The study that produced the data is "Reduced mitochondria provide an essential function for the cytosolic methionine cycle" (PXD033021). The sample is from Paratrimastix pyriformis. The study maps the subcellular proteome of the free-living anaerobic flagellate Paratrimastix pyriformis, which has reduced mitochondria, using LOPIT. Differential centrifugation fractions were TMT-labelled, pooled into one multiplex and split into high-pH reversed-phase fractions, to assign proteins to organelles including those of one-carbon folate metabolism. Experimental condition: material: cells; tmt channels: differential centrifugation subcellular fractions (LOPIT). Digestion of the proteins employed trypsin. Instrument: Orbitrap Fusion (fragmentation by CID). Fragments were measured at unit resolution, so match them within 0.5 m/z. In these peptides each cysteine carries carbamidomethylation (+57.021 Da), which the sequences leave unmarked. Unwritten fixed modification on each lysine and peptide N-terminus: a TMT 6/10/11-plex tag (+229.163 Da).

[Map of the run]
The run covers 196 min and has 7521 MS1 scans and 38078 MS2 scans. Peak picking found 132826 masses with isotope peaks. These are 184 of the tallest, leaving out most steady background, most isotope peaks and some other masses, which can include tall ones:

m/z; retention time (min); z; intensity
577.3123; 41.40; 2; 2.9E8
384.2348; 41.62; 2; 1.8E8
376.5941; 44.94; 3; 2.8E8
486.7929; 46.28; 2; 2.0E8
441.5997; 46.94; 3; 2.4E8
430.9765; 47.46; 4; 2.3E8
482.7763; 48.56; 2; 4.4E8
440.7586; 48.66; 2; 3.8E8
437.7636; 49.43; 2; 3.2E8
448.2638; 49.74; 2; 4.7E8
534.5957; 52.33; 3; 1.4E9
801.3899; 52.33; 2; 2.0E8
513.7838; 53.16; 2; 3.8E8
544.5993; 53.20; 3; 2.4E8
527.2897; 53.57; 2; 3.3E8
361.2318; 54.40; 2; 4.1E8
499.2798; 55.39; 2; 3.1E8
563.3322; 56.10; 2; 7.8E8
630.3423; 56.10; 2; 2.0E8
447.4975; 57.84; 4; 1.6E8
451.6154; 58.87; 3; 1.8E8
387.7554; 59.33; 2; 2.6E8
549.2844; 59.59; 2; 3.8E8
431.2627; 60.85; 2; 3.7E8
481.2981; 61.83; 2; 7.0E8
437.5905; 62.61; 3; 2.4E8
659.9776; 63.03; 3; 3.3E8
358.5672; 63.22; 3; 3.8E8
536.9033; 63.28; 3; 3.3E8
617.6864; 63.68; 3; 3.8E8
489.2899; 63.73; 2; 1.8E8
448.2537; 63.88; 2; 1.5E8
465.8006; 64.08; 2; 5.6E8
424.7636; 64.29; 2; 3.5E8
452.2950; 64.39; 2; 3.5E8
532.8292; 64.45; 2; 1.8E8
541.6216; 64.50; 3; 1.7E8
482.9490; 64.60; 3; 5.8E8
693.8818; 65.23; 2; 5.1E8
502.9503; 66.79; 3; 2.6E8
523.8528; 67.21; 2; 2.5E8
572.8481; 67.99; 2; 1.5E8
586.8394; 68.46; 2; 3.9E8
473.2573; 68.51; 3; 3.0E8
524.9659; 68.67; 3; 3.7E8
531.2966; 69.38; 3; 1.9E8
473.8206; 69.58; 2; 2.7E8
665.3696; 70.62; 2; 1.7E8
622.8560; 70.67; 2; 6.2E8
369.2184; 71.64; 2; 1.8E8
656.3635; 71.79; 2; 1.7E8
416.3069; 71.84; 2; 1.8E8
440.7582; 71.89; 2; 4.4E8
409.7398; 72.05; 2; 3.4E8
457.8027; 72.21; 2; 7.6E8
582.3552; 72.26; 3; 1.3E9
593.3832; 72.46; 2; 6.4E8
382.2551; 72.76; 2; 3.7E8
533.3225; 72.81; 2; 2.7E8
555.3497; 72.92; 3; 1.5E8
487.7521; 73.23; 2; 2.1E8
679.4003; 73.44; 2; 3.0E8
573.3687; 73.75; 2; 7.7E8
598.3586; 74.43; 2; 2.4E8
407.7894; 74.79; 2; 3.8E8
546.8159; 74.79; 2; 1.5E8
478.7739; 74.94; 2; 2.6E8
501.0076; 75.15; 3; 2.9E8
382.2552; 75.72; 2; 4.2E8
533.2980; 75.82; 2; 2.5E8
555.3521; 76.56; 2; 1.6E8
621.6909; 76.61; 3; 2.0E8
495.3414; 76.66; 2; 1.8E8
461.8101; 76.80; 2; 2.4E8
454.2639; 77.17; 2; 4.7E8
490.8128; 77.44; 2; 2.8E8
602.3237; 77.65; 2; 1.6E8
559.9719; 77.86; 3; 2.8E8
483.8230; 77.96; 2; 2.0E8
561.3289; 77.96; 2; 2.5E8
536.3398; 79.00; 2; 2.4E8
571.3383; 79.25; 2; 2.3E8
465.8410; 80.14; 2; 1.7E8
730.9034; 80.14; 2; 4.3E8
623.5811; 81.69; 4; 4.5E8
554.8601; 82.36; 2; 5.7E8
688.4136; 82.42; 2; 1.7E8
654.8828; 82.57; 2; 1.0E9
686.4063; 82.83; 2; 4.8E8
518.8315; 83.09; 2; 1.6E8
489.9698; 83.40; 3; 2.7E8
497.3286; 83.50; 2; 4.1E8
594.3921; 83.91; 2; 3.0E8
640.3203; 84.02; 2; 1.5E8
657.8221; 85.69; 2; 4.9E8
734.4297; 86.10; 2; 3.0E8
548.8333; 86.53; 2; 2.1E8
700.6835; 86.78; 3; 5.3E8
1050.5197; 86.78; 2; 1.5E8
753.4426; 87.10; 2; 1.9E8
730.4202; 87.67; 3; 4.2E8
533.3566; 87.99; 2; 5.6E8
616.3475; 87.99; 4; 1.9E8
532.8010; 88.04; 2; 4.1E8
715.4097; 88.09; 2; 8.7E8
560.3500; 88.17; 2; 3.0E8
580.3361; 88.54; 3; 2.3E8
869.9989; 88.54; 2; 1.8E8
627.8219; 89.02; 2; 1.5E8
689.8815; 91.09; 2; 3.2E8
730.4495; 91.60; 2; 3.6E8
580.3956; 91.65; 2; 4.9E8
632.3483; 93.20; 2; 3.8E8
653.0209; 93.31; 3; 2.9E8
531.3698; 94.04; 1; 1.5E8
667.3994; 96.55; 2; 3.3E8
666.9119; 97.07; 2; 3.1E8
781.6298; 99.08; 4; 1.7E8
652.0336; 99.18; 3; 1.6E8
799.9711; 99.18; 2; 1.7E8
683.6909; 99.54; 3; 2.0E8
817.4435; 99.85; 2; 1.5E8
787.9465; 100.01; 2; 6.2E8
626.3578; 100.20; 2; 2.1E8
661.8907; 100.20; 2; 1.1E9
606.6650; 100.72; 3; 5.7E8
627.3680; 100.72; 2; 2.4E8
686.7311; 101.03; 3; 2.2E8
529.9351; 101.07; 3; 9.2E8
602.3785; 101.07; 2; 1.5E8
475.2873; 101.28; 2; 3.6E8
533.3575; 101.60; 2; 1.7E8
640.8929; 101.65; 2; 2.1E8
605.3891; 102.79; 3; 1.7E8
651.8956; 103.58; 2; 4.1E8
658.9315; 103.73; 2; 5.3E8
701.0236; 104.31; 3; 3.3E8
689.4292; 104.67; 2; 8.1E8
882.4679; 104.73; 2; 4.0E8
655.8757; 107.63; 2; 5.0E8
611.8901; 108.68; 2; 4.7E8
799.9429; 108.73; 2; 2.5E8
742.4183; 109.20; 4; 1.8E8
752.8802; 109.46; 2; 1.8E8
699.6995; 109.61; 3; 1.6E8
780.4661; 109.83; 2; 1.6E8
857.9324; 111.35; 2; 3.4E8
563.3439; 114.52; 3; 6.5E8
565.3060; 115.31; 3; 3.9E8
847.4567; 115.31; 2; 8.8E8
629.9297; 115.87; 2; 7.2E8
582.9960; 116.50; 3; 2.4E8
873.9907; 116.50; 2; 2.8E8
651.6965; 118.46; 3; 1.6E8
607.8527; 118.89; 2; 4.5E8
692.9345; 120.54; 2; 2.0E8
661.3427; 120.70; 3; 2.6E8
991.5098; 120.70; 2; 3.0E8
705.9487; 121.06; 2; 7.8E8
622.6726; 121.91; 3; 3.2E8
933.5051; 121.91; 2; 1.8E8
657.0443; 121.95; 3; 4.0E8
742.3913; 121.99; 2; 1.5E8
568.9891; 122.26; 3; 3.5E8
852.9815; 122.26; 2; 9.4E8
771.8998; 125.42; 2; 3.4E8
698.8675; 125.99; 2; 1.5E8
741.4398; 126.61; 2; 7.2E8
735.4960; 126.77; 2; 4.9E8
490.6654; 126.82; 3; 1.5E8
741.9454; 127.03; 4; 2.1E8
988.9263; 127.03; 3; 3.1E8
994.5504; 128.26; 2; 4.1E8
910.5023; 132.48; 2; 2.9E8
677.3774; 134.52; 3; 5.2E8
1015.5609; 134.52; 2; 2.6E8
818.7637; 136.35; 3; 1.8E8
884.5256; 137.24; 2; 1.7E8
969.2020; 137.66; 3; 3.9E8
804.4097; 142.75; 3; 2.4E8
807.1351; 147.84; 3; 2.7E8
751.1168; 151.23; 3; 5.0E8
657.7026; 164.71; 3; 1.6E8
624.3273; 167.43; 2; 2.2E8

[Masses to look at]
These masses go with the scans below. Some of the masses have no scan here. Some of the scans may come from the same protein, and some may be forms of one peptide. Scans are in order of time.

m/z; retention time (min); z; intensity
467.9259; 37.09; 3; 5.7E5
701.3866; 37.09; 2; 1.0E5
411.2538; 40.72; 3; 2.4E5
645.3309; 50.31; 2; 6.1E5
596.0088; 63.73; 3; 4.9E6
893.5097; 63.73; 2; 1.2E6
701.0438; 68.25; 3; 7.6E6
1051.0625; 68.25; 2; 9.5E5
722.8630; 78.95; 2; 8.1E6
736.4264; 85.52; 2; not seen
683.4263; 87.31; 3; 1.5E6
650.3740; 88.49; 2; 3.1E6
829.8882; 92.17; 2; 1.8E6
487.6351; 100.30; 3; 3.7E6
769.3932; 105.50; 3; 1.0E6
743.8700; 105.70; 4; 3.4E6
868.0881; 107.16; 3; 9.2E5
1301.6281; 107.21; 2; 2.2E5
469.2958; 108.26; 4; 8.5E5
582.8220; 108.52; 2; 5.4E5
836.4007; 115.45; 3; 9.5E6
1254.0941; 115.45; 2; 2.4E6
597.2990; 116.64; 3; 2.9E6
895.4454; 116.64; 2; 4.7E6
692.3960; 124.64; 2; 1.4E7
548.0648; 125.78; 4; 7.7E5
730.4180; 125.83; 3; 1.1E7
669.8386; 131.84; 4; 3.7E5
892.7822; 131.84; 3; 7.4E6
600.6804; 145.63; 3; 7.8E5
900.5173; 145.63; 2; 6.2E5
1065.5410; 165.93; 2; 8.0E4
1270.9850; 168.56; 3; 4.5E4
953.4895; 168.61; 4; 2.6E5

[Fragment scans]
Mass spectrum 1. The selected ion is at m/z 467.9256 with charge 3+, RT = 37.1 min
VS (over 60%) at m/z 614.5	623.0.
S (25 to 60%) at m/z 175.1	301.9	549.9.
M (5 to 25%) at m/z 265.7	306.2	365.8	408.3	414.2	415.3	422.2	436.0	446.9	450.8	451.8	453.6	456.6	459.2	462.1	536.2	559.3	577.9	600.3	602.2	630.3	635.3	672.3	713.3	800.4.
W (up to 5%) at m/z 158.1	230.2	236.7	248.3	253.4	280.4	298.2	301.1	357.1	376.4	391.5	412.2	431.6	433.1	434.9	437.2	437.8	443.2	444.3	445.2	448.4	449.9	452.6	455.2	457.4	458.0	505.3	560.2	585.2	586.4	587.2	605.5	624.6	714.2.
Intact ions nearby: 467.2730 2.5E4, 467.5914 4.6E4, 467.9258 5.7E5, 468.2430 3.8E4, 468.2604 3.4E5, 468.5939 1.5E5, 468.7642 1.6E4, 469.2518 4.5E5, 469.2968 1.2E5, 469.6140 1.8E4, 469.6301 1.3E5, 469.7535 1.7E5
Assignments:
b9 2+ 614.5
b8 2+ 549.9
b3 2+ 301.9
y1 175.1
precursor-H2O 3+ 462.1
a2 459.2
y5 559.3
b4-NH3 713.3
y9 2+ 536.2
b3 602.2
y7 800.4
y6 672.3
y5 iso1 560.2
b4-NH3 iso1 714.2
Hits:
- TRDQLSPAER 95%

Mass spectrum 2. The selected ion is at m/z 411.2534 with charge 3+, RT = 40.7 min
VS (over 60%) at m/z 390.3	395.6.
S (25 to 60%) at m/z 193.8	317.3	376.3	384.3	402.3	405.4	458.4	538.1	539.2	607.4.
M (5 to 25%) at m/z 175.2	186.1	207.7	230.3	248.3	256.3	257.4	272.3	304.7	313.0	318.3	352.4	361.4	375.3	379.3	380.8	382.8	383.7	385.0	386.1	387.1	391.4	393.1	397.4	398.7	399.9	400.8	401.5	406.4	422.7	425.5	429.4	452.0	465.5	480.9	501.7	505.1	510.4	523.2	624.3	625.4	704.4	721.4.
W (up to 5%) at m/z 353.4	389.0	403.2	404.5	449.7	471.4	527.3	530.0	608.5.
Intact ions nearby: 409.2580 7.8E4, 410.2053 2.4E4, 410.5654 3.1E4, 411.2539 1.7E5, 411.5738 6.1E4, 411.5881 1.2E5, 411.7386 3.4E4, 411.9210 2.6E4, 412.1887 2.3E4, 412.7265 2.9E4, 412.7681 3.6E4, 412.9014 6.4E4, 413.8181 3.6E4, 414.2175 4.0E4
Assignments:
y8 2+ 458.4
b1 317.3
precursor-H2O 3+ 405.4
y5 624.3
y6 2+ 361.4
y6 721.4
y2 272.3
y1 175.2
b7 2+ 480.9
y5 iso1 625.4
y4 527.3
Hits:
- SPPPPVRPR 98%

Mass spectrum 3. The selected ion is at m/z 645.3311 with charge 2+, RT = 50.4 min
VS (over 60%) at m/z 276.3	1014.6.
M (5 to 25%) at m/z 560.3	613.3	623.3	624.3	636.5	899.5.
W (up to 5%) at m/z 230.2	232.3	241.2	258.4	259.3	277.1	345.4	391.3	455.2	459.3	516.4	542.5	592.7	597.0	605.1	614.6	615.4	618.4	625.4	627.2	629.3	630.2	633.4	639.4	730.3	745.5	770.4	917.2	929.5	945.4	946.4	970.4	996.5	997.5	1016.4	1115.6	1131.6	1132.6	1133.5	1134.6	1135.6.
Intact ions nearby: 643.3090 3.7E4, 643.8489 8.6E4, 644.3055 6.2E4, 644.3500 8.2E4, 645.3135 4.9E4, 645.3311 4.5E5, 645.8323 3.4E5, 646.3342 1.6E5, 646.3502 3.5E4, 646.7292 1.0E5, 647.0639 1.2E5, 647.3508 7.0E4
Assignments:
b7 1014.6
y2 276.3
precursor-H2O 2+ 636.5
b3 560.3
b6 899.5
y6 730.3
y8 945.4
b5 770.4
b1 345.4
b2 459.3
b8 1115.6
y2-NH3 259.3
b7-H2O 996.5
y8 iso1 946.4
Hits:
- DNTPIEDTR 99%

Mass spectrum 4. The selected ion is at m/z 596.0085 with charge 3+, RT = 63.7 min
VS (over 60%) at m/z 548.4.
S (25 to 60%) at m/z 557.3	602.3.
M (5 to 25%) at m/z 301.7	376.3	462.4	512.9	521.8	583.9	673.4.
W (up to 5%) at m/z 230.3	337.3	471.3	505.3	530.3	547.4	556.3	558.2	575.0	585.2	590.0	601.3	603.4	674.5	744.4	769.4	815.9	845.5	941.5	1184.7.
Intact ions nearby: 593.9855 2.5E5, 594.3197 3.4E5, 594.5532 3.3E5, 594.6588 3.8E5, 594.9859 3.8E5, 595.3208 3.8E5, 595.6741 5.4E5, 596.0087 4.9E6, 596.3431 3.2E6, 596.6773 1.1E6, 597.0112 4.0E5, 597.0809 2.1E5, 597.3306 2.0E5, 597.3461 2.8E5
Assignments:
b11-H2O 2+ 548.4
y3 602.3
b11 2+ 557.3
b12-H2O 2+ 583.9
y4 673.4
y3 2+ 301.7
b10 2+ 521.8
y1 376.3
b10-H2O 2+ 512.9
b9-H2O 2+ 462.4
b5 601.3
y3 iso1 603.4
b12 1184.7
b9 2+ 471.3
b4 530.3
y2 505.3
y5 744.4
b7 769.4
y4 iso1 674.5
b9 941.5
Hits:
- ATGAAPATATAAPEK 99%

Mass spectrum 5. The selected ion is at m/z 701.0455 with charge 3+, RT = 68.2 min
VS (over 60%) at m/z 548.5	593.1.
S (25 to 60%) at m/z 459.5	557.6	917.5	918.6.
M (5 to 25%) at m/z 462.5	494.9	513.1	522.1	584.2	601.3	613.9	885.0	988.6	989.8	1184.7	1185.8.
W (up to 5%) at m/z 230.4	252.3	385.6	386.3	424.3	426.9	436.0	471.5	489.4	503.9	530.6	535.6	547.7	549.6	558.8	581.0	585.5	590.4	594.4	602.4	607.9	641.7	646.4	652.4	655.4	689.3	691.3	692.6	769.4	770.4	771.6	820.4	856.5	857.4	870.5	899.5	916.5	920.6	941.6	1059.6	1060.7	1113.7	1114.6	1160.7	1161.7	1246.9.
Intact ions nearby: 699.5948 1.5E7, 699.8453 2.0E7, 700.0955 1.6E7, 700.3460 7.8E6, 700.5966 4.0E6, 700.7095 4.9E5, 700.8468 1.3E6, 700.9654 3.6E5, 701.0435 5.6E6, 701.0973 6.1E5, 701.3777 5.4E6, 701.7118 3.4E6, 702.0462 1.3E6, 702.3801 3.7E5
Against scan 4, the neutral mass is about 315.11 Da heavier. Recurring here: that scan's b5, b7, b9, b9 2+, b10 2+, b11 2+ and b12. Moved by the same mass, divided by the ion's charge: scan 4's y3 to 917.5 (y6 here), y3 2+ to 459.5 (y6 2+ here), y4 to 988.6 (y7 here), y5 to 1059.6 (y8 here).
Assignments:
b11-H2O 2+ 548.5
b12 2+ 593.1
y6 917.5
y6 iso1 918.6
y6 2+ 459.5
b11 2+ 557.6
b10-H2O 2+ 513.1
y7 988.6
b10 2+ 522.1
y7 iso1 989.8
b9-H2O 2+ 462.5
y7 2+ 494.9
b5 601.3
b12 1184.7
b9 2+ 471.5
b5 iso1 602.4
y8 1059.6
b7 769.4
y9 2+ 581.0
b11 1113.7
y8 iso1 1060.7
b9 941.6
b11 iso1 1114.6
Hits:
- ATGAAPATATAAPEKADE 99%

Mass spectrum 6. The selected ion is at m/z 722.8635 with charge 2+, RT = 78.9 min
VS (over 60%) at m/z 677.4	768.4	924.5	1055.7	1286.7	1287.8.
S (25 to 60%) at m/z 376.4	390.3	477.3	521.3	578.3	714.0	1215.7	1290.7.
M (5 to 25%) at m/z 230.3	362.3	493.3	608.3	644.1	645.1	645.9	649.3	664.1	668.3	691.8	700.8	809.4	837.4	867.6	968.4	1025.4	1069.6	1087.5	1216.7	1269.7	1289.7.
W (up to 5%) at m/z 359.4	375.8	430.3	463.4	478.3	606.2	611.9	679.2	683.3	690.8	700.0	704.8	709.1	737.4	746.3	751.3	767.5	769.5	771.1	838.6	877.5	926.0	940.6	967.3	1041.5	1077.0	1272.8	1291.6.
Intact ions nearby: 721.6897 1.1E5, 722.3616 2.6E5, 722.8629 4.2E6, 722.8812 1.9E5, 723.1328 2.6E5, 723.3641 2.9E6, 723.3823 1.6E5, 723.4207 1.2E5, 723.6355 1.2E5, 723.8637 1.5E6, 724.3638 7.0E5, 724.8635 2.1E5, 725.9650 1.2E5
Assignments:
b4 677.4
y6 924.5
y4 768.4
y7 1055.7
b1 390.3
precursor-H2O 2+ 714.0
b3 578.3
b2 521.3
y2 477.3
y1 376.4
y3 608.3
b5 837.4
a1 362.3
b7 1069.6
b6 968.4
y5 867.6
a4 649.3
a2 493.3
a5 809.4
y4 iso1 769.5
y4-NH3 751.3
y2 iso1 478.3
a7 1041.5
Hits:
- CMGVCMTK 99%

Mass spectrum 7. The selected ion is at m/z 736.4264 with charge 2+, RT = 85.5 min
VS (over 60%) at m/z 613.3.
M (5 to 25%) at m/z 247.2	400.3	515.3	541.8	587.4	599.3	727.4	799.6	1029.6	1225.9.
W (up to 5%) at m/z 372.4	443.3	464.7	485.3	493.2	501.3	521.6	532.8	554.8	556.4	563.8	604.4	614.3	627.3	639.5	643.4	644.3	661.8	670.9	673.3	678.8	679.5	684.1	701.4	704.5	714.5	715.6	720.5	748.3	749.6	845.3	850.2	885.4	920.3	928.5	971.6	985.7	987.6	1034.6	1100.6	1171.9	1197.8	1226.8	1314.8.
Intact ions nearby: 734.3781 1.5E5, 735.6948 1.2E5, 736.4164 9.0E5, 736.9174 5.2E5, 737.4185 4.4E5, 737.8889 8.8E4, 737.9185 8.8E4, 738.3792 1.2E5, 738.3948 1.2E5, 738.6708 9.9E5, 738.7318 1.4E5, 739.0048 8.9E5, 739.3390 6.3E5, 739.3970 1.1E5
Assignments:
a5 or y6-NH3 599.3
y12-H2O 2+ 541.8
y5 501.3
b9 971.6
b4 556.4
Hits:
- AALAAGATDAVVGR 90%

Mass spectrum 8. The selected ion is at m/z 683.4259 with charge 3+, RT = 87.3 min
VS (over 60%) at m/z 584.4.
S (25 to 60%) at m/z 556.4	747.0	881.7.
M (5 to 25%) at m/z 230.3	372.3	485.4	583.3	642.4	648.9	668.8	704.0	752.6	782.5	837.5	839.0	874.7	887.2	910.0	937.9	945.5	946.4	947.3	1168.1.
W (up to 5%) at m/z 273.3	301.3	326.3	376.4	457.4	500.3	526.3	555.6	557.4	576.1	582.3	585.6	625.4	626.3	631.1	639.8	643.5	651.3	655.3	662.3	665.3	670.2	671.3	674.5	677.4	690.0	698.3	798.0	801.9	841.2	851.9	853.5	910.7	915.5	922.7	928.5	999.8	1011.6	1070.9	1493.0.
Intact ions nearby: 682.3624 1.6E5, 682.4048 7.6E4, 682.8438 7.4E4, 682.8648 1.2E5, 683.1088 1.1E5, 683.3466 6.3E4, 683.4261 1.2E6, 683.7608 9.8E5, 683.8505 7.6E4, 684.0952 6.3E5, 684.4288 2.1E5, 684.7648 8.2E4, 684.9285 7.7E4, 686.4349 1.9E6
Assignments:
y9 2+ 584.4
b4 556.4
b7 881.7
y12 2+ 747.0
b3 485.4
y6 642.4
b10 2+ 704.0
y13 2+ 782.5
y15 2+ 874.7
y9 1168.1
b6 or b11 2+ 752.6
b15 2+ 937.9
b2 372.3
y10 2+ 648.9
y14 2+ 839.0
b14 2+ 887.2
b13 2+ 837.5
b1 301.3
b4 iso1 557.4
y7 2+ 500.3
a3 457.4
y12 1493.0
y7 999.8
y6 iso1 643.5
Hits:
- AALAPVEPAKPVAVTR 99%

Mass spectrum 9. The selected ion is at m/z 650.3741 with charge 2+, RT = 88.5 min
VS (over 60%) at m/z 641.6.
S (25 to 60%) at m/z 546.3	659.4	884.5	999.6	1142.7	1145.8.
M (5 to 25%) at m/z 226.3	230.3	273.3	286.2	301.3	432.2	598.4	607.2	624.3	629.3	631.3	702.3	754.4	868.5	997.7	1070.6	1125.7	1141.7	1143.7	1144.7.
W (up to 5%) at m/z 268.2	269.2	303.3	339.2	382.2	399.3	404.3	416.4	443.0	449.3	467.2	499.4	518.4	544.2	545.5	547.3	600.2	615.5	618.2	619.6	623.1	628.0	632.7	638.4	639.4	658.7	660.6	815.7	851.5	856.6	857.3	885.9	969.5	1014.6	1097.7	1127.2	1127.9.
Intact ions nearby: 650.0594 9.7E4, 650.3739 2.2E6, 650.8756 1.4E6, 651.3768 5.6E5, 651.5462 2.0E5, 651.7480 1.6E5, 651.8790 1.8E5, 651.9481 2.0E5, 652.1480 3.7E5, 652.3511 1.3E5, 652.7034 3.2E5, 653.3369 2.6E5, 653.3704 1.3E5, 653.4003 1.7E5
Assignments:
precursor-H2O 2+ 641.6
b3 546.3
b4 659.4
y8 999.6
b6 884.5
y7 868.5
b7 997.7
b8 1125.7
b2 432.2
b1 301.3
y6 754.4
y5-NH3 624.3
a1 273.3
y2-NH3 286.2
a3 518.4
y7-NH3 851.5
a2 404.3
y3-NH3 399.3
y3 416.4
b4 iso1 660.6
y2 303.3
b3 iso1 547.3
Hits:
- AMNLPQLQR 99%

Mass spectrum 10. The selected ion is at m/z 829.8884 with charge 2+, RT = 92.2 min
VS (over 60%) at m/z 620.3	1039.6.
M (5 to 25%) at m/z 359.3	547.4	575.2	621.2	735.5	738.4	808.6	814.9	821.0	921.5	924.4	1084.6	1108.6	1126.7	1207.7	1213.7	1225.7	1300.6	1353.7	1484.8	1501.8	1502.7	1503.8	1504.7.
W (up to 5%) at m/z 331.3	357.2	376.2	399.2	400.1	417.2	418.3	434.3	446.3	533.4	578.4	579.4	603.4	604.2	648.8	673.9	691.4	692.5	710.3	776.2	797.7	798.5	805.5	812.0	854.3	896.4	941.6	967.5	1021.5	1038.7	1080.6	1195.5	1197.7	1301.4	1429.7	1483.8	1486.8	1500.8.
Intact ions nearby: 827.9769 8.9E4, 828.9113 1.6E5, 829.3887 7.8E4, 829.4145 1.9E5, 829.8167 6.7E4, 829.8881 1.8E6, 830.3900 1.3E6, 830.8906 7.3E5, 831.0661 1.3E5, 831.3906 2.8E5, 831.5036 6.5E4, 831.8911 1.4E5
Assignments:
y5 620.3
b6 1039.6
precursor-H2O 2+ 821.0
b3 575.2
b4 738.4
y8 1084.6
y10 1300.6
b7 1126.7
b8 1225.7
y5 iso1 621.2
b1 359.3
y6 735.5
b9 1353.7
b10 1484.8
y9 1213.7
b5 924.4
y7 921.5
b8-H2O 1207.7
b7-H2O 1108.6
a3 547.4
b2 446.3
a1 331.3
b6-H2O 1021.5
y3-NH3 417.2
a8 1197.7
y4 533.4
y5-NH3 603.4
y3 434.3
Hits:
- ESEYWDSVQMR 99%

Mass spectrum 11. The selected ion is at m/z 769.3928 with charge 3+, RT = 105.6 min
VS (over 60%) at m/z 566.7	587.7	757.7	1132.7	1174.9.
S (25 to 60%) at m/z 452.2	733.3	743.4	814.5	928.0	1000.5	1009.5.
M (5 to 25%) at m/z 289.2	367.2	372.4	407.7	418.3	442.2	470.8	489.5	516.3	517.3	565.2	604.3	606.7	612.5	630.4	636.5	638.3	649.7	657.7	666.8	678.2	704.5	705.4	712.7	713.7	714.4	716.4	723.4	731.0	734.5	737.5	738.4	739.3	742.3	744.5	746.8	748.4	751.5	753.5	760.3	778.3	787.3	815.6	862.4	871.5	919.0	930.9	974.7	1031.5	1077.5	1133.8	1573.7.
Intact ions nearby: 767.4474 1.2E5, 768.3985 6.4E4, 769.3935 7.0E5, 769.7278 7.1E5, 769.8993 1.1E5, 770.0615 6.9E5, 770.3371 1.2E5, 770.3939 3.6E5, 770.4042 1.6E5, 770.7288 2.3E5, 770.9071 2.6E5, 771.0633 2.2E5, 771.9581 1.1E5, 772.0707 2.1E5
Assignments:
y11 2+ 587.7
y11 1174.9
b9 2+ 566.7
b9 1132.7
y7 733.3
y4 452.2
b6 814.5
b17 2+ 1009.5
b16 2+ 928.0
b17-H2O 2+ 1000.5
b5 743.4
b13 2+ 787.3
y3 289.2
y19 2+ or b7 974.7
b6 2+ 407.7
y7 iso1 734.5
b13-H2O 2+ 778.3
y8 862.4
b3 517.3
b16-H2O 2+ 919.0
b4 630.4
b9 iso1 1133.8
y5 565.2
b13 1573.7
y14 2+ 746.8
y13 2+ 666.8
y7 2+ 367.2
y7-NH3 716.4
b8 2+ 516.3
b8 1031.5
y10 1077.5
b5 2+ 372.4
y12 2+ 638.3
b6 iso1 815.6
b5 iso1 744.5
b15 2+ 871.5
y6 636.5
b4-H2O 612.5
Hits:
- EASLLACGTPSQEPALYGGR 99%

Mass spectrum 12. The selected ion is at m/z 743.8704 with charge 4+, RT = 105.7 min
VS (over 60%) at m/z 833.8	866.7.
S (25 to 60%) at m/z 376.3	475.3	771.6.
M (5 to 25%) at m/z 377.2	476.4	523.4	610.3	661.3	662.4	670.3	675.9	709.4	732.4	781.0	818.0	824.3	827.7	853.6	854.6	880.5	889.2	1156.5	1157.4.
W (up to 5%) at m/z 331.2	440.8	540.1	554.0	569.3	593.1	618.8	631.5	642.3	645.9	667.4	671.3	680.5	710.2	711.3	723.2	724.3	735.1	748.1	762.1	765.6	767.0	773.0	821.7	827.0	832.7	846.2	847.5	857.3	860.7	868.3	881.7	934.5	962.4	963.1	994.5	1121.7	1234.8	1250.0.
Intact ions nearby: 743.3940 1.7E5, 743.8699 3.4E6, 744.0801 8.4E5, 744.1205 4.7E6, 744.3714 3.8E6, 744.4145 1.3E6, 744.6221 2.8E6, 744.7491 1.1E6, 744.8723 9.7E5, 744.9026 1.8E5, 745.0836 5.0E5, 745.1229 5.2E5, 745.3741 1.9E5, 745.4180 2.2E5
Assignments:
b21 3+ 866.7
y20 3+ or b20 3+ 833.8
b19 3+ 771.6
y2 475.3
y1 376.3
y3 661.3
b14 2+ 889.2
b8 2+ 610.3
b13 2+ 853.6
b19 2+ 1156.5
y2 iso1 476.4
y4 732.4
y3 iso1 662.4
b12 2+ 818.0
b9 2+ 645.9
b7 2+ 554.0
b15 2+ 962.4
Hits:
- FPHHDNEIAQSEAAFDSDAWVK 99%

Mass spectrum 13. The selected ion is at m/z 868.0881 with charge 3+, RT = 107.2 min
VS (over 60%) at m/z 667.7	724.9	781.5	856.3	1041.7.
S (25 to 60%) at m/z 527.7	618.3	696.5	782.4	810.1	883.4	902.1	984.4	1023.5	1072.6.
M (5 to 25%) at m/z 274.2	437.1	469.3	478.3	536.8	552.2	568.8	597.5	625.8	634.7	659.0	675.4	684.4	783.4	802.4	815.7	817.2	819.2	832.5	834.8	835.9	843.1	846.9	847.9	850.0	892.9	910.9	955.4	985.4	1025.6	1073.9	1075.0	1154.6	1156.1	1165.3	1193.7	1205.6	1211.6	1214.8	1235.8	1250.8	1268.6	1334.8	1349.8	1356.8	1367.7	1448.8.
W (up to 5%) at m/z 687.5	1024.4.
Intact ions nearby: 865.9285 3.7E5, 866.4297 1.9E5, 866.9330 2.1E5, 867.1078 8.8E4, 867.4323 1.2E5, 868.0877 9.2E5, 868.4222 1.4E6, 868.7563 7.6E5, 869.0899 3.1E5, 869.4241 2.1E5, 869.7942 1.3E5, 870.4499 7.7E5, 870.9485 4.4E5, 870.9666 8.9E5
Assignments:
b12 2+ 724.9
b13 2+ 781.5
b8 1072.6
b16-H2O 2+ 902.1
b14 2+ 810.1
y6 782.4
b11 2+ 696.5
y8 984.4
y7 883.4
b10 1334.8
b21 2+ 1214.8
y12 1268.6
b8 2+ 536.8
b9 1235.8
b20 2+ 1165.3
y11 1211.6
b4 or y13 2+ 684.4
y3 or b6 2+ 437.1
y11-H2O 2+ 597.5
y12-H2O 2+ 625.8
y8 iso1 985.4
y13-H2O 2+ 675.4
y10 1154.6
b20-H2O 2+ 1156.1
y2 274.2
y6 iso1 783.4
b12 1448.8
y15 2+ 815.7
y4 552.2
y13 1367.7
y13-H2O 1349.8
b11-H2O 2+ 687.5
Hits:
- DPNQSTTVYVGGLGTTDDDYVR 99%

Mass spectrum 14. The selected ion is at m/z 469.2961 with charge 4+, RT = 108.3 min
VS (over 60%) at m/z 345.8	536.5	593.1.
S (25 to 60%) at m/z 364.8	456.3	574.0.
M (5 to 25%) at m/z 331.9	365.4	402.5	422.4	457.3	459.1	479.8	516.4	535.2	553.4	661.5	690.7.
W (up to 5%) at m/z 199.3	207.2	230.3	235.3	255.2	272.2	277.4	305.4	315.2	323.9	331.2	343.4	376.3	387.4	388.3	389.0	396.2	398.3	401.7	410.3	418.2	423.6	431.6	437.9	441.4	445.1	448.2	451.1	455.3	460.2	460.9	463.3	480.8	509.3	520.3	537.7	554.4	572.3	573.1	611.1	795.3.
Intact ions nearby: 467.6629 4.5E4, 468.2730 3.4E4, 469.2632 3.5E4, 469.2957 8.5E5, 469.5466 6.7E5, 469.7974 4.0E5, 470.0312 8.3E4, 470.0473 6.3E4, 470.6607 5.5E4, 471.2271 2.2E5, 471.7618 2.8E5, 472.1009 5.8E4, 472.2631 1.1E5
Assignments:
y8 2+ 593.1
y7 2+ 536.5
b4 2+ 345.8
y4 2+ 364.8
b8 2+ 574.0
b2 456.3
y5 2+ 422.4
b5 2+ 402.5
b3 553.4
y6 2+ 479.8
b7 2+ 516.4
y9 2+ 661.5
b10 3+ 535.2
b4 690.7
b2 iso1 457.3
b6 2+ 459.1
b1 343.4
b3 iso1 554.4
Hits:
- LLPHLLDDVKPR 99%

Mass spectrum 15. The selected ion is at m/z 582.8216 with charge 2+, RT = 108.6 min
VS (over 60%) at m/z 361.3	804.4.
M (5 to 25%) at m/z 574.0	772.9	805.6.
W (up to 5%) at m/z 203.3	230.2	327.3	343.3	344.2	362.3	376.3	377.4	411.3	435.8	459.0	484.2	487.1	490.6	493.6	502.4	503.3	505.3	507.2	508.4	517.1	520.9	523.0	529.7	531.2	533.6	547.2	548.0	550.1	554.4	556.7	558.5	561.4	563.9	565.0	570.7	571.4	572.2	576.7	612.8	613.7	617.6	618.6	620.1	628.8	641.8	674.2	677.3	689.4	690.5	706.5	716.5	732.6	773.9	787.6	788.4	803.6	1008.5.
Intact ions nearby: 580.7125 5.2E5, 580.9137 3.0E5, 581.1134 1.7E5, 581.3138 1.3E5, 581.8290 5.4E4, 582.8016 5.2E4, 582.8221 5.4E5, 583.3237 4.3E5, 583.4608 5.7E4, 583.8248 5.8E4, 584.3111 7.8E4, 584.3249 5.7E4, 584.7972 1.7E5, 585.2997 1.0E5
Assignments:
b5 804.4
y2 361.3
precursor-H2O 2+ 574.0
b5 iso1 805.6
y2-NH3 344.2
y4 547.2
b1 377.4
b3 618.6
y2 iso1 362.3
Hits:
- FQLADWR 45%

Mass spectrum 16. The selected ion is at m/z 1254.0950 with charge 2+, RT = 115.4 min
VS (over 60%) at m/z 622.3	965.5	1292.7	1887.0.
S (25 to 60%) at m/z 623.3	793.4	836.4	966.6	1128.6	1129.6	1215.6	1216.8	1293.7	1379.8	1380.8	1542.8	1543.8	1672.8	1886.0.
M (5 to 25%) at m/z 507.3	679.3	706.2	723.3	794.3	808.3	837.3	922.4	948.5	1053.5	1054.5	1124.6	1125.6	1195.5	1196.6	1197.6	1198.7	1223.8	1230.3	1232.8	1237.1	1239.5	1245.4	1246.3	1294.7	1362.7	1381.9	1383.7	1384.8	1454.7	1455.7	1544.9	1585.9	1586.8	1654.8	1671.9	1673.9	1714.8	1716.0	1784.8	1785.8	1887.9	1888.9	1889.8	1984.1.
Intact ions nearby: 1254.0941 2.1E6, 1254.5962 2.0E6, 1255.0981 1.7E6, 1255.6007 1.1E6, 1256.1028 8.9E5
Assignments:
b3 622.3
b6 965.5
y12 1292.7
y14 iso1 1543.8
y12 iso1 1293.7
y14 1542.8
y13 1379.8
b7 1128.6
y13 iso1 1380.8
y17 1886.0
b8 1215.6
b6 iso1 966.6
b5 or y15 2+ 836.4
b3 iso1 623.3
y7 793.4
y15 1671.9
b4 723.3
b8-H2O 1197.6
b10 1383.7
b13 1714.8
b13 iso1 1716.0
y10 1124.6
precursor-H2O 2+ 1245.4
y9 1053.5
b2 507.3
y10 iso1 1125.6
y13-NH3 1362.7
y8 922.4
b10 iso1 1384.8
y15-NH3 1654.8
y7 iso1 794.3
b11 iso1 1455.7
y16 or b14-NH3 1784.8
b11 1454.7
b16-H2O or y18-NH3 1984.1
b12 iso1 1586.8
b6-NH3 948.5
b12 1585.9
a5 808.3
y11 1195.5
y9 iso1 1054.5
Hits:
- YNDTLEYSPAAMESSITTER 99%

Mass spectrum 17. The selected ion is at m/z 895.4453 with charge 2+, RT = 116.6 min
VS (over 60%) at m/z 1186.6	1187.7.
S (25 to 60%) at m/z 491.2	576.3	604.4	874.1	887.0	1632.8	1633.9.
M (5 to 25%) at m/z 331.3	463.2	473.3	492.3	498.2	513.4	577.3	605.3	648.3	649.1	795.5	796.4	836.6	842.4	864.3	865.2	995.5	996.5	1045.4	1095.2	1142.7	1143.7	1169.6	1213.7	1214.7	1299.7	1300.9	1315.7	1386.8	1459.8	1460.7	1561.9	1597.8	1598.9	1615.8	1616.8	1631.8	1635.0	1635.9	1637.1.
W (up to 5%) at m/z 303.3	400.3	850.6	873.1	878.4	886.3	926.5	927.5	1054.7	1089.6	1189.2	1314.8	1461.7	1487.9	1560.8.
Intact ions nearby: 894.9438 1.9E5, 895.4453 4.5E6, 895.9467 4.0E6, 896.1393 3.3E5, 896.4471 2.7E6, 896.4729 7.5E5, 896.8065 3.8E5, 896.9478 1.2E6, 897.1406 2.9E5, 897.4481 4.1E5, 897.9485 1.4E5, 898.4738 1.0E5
Assignments:
y10 1186.6
b2 491.2
b3 604.4
a3 576.3
y5 577.3
b6 995.5
b5 864.3
b3 iso1 605.3
b2 iso1 492.3
b1 331.3
b7 1142.7
y7 795.5
b8 1213.7
y12 1459.8
a2 463.2
y10-NH3 1169.6
b12 1615.8
y11 1299.7
b12-H2O iso1 1598.9
b12-H2O 1597.8
y6 648.3
a5 836.6
y7 iso1 796.4
b2-H2O 473.3
y9 1089.6
b9 1314.8
a1 303.3
y8 926.5
Hits:
- TCLPYMFATATER 99%

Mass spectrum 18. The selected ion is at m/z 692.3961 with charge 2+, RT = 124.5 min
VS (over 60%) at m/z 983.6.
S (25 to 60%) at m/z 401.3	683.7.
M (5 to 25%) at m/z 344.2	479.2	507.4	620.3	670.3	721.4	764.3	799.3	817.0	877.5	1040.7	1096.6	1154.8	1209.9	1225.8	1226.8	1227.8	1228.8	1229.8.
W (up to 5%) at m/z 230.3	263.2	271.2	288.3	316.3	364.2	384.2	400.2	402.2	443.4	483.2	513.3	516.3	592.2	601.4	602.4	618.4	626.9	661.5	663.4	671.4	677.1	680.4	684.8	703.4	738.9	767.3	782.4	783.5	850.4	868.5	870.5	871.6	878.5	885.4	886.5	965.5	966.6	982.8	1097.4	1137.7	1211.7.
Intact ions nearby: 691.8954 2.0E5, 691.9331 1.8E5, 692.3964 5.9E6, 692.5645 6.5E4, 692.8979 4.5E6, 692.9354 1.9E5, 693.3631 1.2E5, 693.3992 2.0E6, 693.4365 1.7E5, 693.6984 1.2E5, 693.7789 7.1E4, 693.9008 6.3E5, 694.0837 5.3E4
Assignments:
b6 983.6
y3 401.3
precursor-H2O 2+ 683.7
b7 1096.6
b3 620.3
b8 1209.9
b2 507.4
y8 1040.7
y7 877.5
b4 721.4
y6 764.3
b1 344.2
a2 479.2
b5 868.5
y5 663.4
y2-NH3 271.2
y3 iso1 402.2
b6-NH3 966.6
y4 516.3
a1 316.3
b5-H2O 850.4
b4-H2O 703.4
y7 iso1 878.5
Hits:
- NYLTFDIIR 99%

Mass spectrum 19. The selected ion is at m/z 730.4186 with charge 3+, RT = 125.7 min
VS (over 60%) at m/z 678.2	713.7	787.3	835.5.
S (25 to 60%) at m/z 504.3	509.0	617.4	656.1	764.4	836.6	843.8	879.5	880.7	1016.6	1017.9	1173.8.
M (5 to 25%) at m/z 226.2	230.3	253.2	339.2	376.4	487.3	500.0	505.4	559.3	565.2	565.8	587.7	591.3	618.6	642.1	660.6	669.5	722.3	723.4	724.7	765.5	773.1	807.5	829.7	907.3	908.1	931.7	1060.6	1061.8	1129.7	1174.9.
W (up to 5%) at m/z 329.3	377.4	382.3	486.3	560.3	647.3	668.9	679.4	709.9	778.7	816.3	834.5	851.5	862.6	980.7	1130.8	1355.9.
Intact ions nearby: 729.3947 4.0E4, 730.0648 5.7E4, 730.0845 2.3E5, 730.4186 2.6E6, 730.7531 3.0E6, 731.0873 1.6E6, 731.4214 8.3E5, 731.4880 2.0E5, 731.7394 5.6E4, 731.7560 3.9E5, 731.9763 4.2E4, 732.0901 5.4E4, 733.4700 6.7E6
Assignments:
b5 835.5
y9 2+ 678.2
b10 2+ 713.7
b11 2+ 787.3
b5 iso1 836.6
y2 504.3
y5 879.5
b12 2+ 843.8
y4 764.4
y6 2+ 509.0
b9 2+ 656.1
y3 617.4
y6 1016.6
b8 1173.8
b8 iso1 1174.9
b4 722.3
y4 iso1 765.5
y1 376.4
b7 1060.6
b7 iso1 1061.8
y3 iso1 618.6
y2 iso1 505.4
b3 559.3
b4 iso1 723.4
y7 2+ 565.8
y2-NH3 487.3
y7 1129.7
b13 2+ 907.3
y2-H2O 486.3
b3 iso1 560.3
b12-H2O 2+ 834.5
y9-H2O 2+ 668.9
y5-NH3 862.6
b1 329.3
y7 iso1 1130.8
y1 iso1 377.4
Hits:
- VTEYIPQIHDFIQK 99%

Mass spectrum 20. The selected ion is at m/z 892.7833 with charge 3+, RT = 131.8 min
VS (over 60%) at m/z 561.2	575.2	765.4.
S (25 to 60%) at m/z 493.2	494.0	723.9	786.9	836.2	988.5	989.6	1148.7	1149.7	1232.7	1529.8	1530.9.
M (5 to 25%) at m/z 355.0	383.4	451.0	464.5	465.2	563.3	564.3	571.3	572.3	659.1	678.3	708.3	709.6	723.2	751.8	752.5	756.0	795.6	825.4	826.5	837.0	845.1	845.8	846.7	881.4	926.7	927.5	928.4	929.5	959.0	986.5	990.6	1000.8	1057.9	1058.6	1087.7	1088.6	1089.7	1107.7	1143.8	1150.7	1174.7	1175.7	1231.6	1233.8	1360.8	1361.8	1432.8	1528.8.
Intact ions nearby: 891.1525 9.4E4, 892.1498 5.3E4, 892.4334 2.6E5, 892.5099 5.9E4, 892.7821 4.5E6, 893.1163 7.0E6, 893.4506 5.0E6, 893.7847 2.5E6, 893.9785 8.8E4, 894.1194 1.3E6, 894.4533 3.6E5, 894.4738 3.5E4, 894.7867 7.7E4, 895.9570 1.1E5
Assignments:
b8 2+ 575.2
b8 1148.7
b14-H2O 2+ 836.2
y8 988.5
b7 2+ 493.2
b10 2+ 659.1
y11 1231.6
y14 1528.8
b3 571.3
b5 2+ 383.4
y7 825.4
b13 2+ 795.6
b15 2+ 926.7
y5 563.3
b14 2+ 845.1
b17 2+ 1057.9
b4 2+ 355.0
y14-H2O 2+ 756.0
b3 iso1 572.3
y9 1087.7
b12 2+ 751.8
y9 iso1 1088.6
y12 1360.8
y10 1174.7
y6 678.3
y5 iso1 564.3
Hits:
- IIDHGYGYPAEGSVYFDVAAFR 99%

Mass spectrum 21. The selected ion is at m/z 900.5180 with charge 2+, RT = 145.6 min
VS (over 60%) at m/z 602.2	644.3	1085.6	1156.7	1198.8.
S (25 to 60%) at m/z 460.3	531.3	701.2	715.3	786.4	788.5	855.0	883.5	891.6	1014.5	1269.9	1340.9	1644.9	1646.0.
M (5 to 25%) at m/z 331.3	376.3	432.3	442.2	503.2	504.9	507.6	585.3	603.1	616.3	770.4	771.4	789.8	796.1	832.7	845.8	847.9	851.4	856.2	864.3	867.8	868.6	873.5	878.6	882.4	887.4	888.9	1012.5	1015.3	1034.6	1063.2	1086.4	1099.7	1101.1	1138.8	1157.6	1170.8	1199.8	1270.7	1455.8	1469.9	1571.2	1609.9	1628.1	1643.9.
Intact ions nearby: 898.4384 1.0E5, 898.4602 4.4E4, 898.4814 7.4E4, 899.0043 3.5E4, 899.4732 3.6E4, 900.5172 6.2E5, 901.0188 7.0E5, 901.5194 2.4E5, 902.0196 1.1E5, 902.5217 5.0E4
Assignments:
y11 1156.7
b9 1085.6
y5 602.2
b4 644.3
b10 1198.8
b3 531.3
b6 788.5
b2 460.3
y7 786.4
y12 1269.9
y13 1340.9
b8 1014.5
precursor-H2O 2+ 891.6
b7-H2O 883.5
b5 701.2
y6 715.3
y11 iso1 1157.6
y14 1469.9
y10 1099.7
y9 1012.5
b6-H2O 770.4
a2 432.3
y5 iso1 603.1
a7 873.5
y5-NH3 585.3
a3 503.2
b1 331.3
a4 616.3
b2-H2O 442.2
b10 iso1 1199.8
y12 iso1 1270.7
b12 1455.8
b6-H2O iso1 771.4
y11-H2O 1138.8
a10 1170.8
Hits:
- TEAIGSLLALPCLGR 99%

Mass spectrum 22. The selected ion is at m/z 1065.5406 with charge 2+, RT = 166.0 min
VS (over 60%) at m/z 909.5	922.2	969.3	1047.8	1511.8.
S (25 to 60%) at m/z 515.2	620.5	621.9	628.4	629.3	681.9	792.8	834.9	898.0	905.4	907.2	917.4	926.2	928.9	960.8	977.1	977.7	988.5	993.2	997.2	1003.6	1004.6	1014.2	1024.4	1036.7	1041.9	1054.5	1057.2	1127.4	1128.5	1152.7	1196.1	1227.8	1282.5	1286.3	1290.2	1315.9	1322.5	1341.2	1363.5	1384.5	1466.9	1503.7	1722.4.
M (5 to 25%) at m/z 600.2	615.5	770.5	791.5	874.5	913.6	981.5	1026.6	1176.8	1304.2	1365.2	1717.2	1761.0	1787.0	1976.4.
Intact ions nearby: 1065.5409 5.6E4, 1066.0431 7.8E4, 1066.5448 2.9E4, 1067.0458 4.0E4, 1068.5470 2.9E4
Assignments:
b4 628.4
y6 620.5
b7 1003.6
y10 1127.4
b3 515.2
y12-NH3 1322.5
a4 600.2
b5 791.5
Hits:
- DLGLYLVNMFDTGEASR 60%

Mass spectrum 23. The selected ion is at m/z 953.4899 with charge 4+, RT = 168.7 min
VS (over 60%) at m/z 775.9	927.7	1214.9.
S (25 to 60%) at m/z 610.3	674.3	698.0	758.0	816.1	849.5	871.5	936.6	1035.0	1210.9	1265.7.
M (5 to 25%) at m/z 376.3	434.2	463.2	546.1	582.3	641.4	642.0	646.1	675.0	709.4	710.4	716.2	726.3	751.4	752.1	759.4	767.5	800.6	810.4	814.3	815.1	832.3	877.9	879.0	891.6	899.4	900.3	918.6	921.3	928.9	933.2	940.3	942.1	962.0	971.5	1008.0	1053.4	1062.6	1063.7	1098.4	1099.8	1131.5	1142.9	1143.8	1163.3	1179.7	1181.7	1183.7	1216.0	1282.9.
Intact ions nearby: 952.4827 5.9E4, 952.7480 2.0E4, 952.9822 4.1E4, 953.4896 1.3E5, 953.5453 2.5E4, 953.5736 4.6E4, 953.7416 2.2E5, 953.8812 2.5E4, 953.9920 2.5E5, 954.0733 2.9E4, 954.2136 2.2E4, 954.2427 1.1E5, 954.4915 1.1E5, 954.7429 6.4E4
Assignments:
b15 2+ or y24 3+ 927.7
b12 2+ 775.9
b21 2+ 1214.9
y3 610.3
b13 2+ 849.5
b10 2+ 698.0
y8 1181.7
y1 376.3
y4 709.4
y2 463.2
b9 2+ 641.4
y7 1053.4
b15-H2O 2+ 918.6
y19 2+ 1131.5
y5 810.4
Hits:
- ETLDEITHILGVFGVSTDEAATTQDQTVM(ox)SK 99%

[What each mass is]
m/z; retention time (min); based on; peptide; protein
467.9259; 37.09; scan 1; TRDQLSPAER; formate--tetrahydrofolate ligase (A0ABQ8ULD5)
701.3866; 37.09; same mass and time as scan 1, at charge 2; TRDQLSPAER; formate--tetrahydrofolate ligase (A0ABQ8ULD5)
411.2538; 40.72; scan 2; SPPPPVRPR; RNA-binding protein 25 (A0ABQ8U8Z2)
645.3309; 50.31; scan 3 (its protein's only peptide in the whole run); DNTPIEDTR; Right handed beta helix domain-containing protein (A0ABQ8ULA3) (rests on one peptide)
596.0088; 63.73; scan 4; ATGAAPATATAAPEK; cysteine--tRNA ligase (A0ABQ8UL42)
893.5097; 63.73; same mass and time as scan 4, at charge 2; ATGAAPATATAAPEK; cysteine--tRNA ligase (A0ABQ8UL42)
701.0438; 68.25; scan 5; ATGAAPATATAAPEKADE; cysteine--tRNA ligase (A0ABQ8UL42)
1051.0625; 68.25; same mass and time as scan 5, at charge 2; ATGAAPATATAAPEKADE; cysteine--tRNA ligase (A0ABQ8UL42)
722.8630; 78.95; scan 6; CMGVCMTK; FZ domain-containing protein (A0ABQ8UK36)
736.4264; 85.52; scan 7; AALAAGATDAVVGR; formate--tetrahydrofolate ligase (A0ABQ8ULD5)
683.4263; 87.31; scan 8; AALAPVEPAKPVAVTR; Calcyclin-binding protein (A0ABQ8UVI5)
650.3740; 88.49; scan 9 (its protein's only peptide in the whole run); AMNLPQLQR; SNF7 family protein (A0ABQ8UN83) (rests on one peptide)
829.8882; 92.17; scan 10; ESEYWDSVQMR; Calcyclin-binding protein (A0ABQ8UVI5)
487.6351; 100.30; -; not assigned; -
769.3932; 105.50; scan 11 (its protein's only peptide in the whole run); EASLLACGTPSQEPALYGGR; DNA polymerase alpha subunit B (A0ABQ8UTE1) (rests on one peptide)
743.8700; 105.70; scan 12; FPHHDNEIAQSEAAFDSDAWVK; cysteine--tRNA ligase (A0ABQ8UL42)
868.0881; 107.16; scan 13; DPNQSTTVYVGGLGTTDDDYVR; RNA-binding protein 25 (A0ABQ8U8Z2)
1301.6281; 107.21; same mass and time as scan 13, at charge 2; DPNQSTTVYVGGLGTTDDDYVR; RNA-binding protein 25 (A0ABQ8U8Z2)
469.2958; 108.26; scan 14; LLPHLLDDVKPR; Pre-rRNA-processing protein RIX1 N-terminal domain-containing protein (A0ABQ8UVU8)
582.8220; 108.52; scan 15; FQLADWR (only a guess); Exosome complex exonuclease RRP6 (A0ABQ8UJX1), if the peptide is right
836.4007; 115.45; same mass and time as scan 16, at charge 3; YNDTLEYSPAAMESSITTER; cysteine--tRNA ligase (A0ABQ8UL42)
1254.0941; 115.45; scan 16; YNDTLEYSPAAMESSITTER; cysteine--tRNA ligase (A0ABQ8UL42)
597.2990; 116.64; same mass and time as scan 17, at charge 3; TCLPYMFATATER; FZ domain-containing protein (A0ABQ8UK36)
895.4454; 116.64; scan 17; TCLPYMFATATER; FZ domain-containing protein (A0ABQ8UK36)
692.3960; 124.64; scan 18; NYLTFDIIR; cysteine--tRNA ligase (A0ABQ8UL42)
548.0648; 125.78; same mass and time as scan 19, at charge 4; VTEYIPQIHDFIQK; cysteine--tRNA ligase (A0ABQ8UL42)
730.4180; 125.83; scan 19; VTEYIPQIHDFIQK; cysteine--tRNA ligase (A0ABQ8UL42)
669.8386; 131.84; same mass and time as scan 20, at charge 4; IIDHGYGYPAEGSVYFDVAAFR; cysteine--tRNA ligase (A0ABQ8UL42)
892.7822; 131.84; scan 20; IIDHGYGYPAEGSVYFDVAAFR; cysteine--tRNA ligase (A0ABQ8UL42)
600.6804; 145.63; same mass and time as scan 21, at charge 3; TEAIGSLLALPCLGR; Pre-rRNA-processing protein RIX1 N-terminal domain-containing protein (A0ABQ8UVU8)
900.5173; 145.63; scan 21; TEAIGSLLALPCLGR; Pre-rRNA-processing protein RIX1 N-terminal domain-containing protein (A0ABQ8UVU8)
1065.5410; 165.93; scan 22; DLGLYLVNMFDTGEASR (uncertain); Exosome complex exonuclease RRP6 (A0ABQ8UJX1), if the peptide is right
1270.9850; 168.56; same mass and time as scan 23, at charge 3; ETLDEITHILGVFGVSTDEAATTQDQTVM(ox)SK; cysteine--tRNA ligase (A0ABQ8UL42)
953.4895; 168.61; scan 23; ETLDEITHILGVFGVSTDEAATTQDQTVM(ox)SK; cysteine--tRNA ligase (A0ABQ8UL42)

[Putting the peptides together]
- Scans 1 and 7: 2 peptides of formate--tetrahydrofolate ligase (PAPYR_5119, A0ABQ8ULD5). These scans cover residues 201-210 and 522-535 of its 684 residues.
- Scans 2 and 13: 2 peptides of RNA-binding protein 25 (PAPYR_11312, A0ABQ8U8Z2). These scans cover residues 41-62 and 285-293 of its 594 residues.
- Scans 4, 5, 12, 16, 18, 19, 20 and 23: 8 peptides of cysteine--tRNA ligase (PAPYR_3991, A0ABQ8UL42). These scans cover residues 63-71, 135-170, 259-280, 326-345, 472-502 and 654-671 of its 671 residues.
- Scans 6 and 17: 2 peptides of FZ domain-containing protein (PAPYR_4304, A0ABQ8UK36). These scans cover residues 22-29 and 42-54 of its 169 residues.
- Scans 8 and 10: 2 peptides of Calcyclin-binding protein (PAPYR_557, A0ABQ8UVI5). These scans cover residues 80-95 and 191-201 of its 434 residues.
- Scans 14 and 21: 2 peptides of Pre-rRNA-processing protein RIX1 N-terminal domain-containing protein (PAPYR_251, A0ABQ8UVU8). These scans cover residues 202-216 and 445-456 of its 953 residues.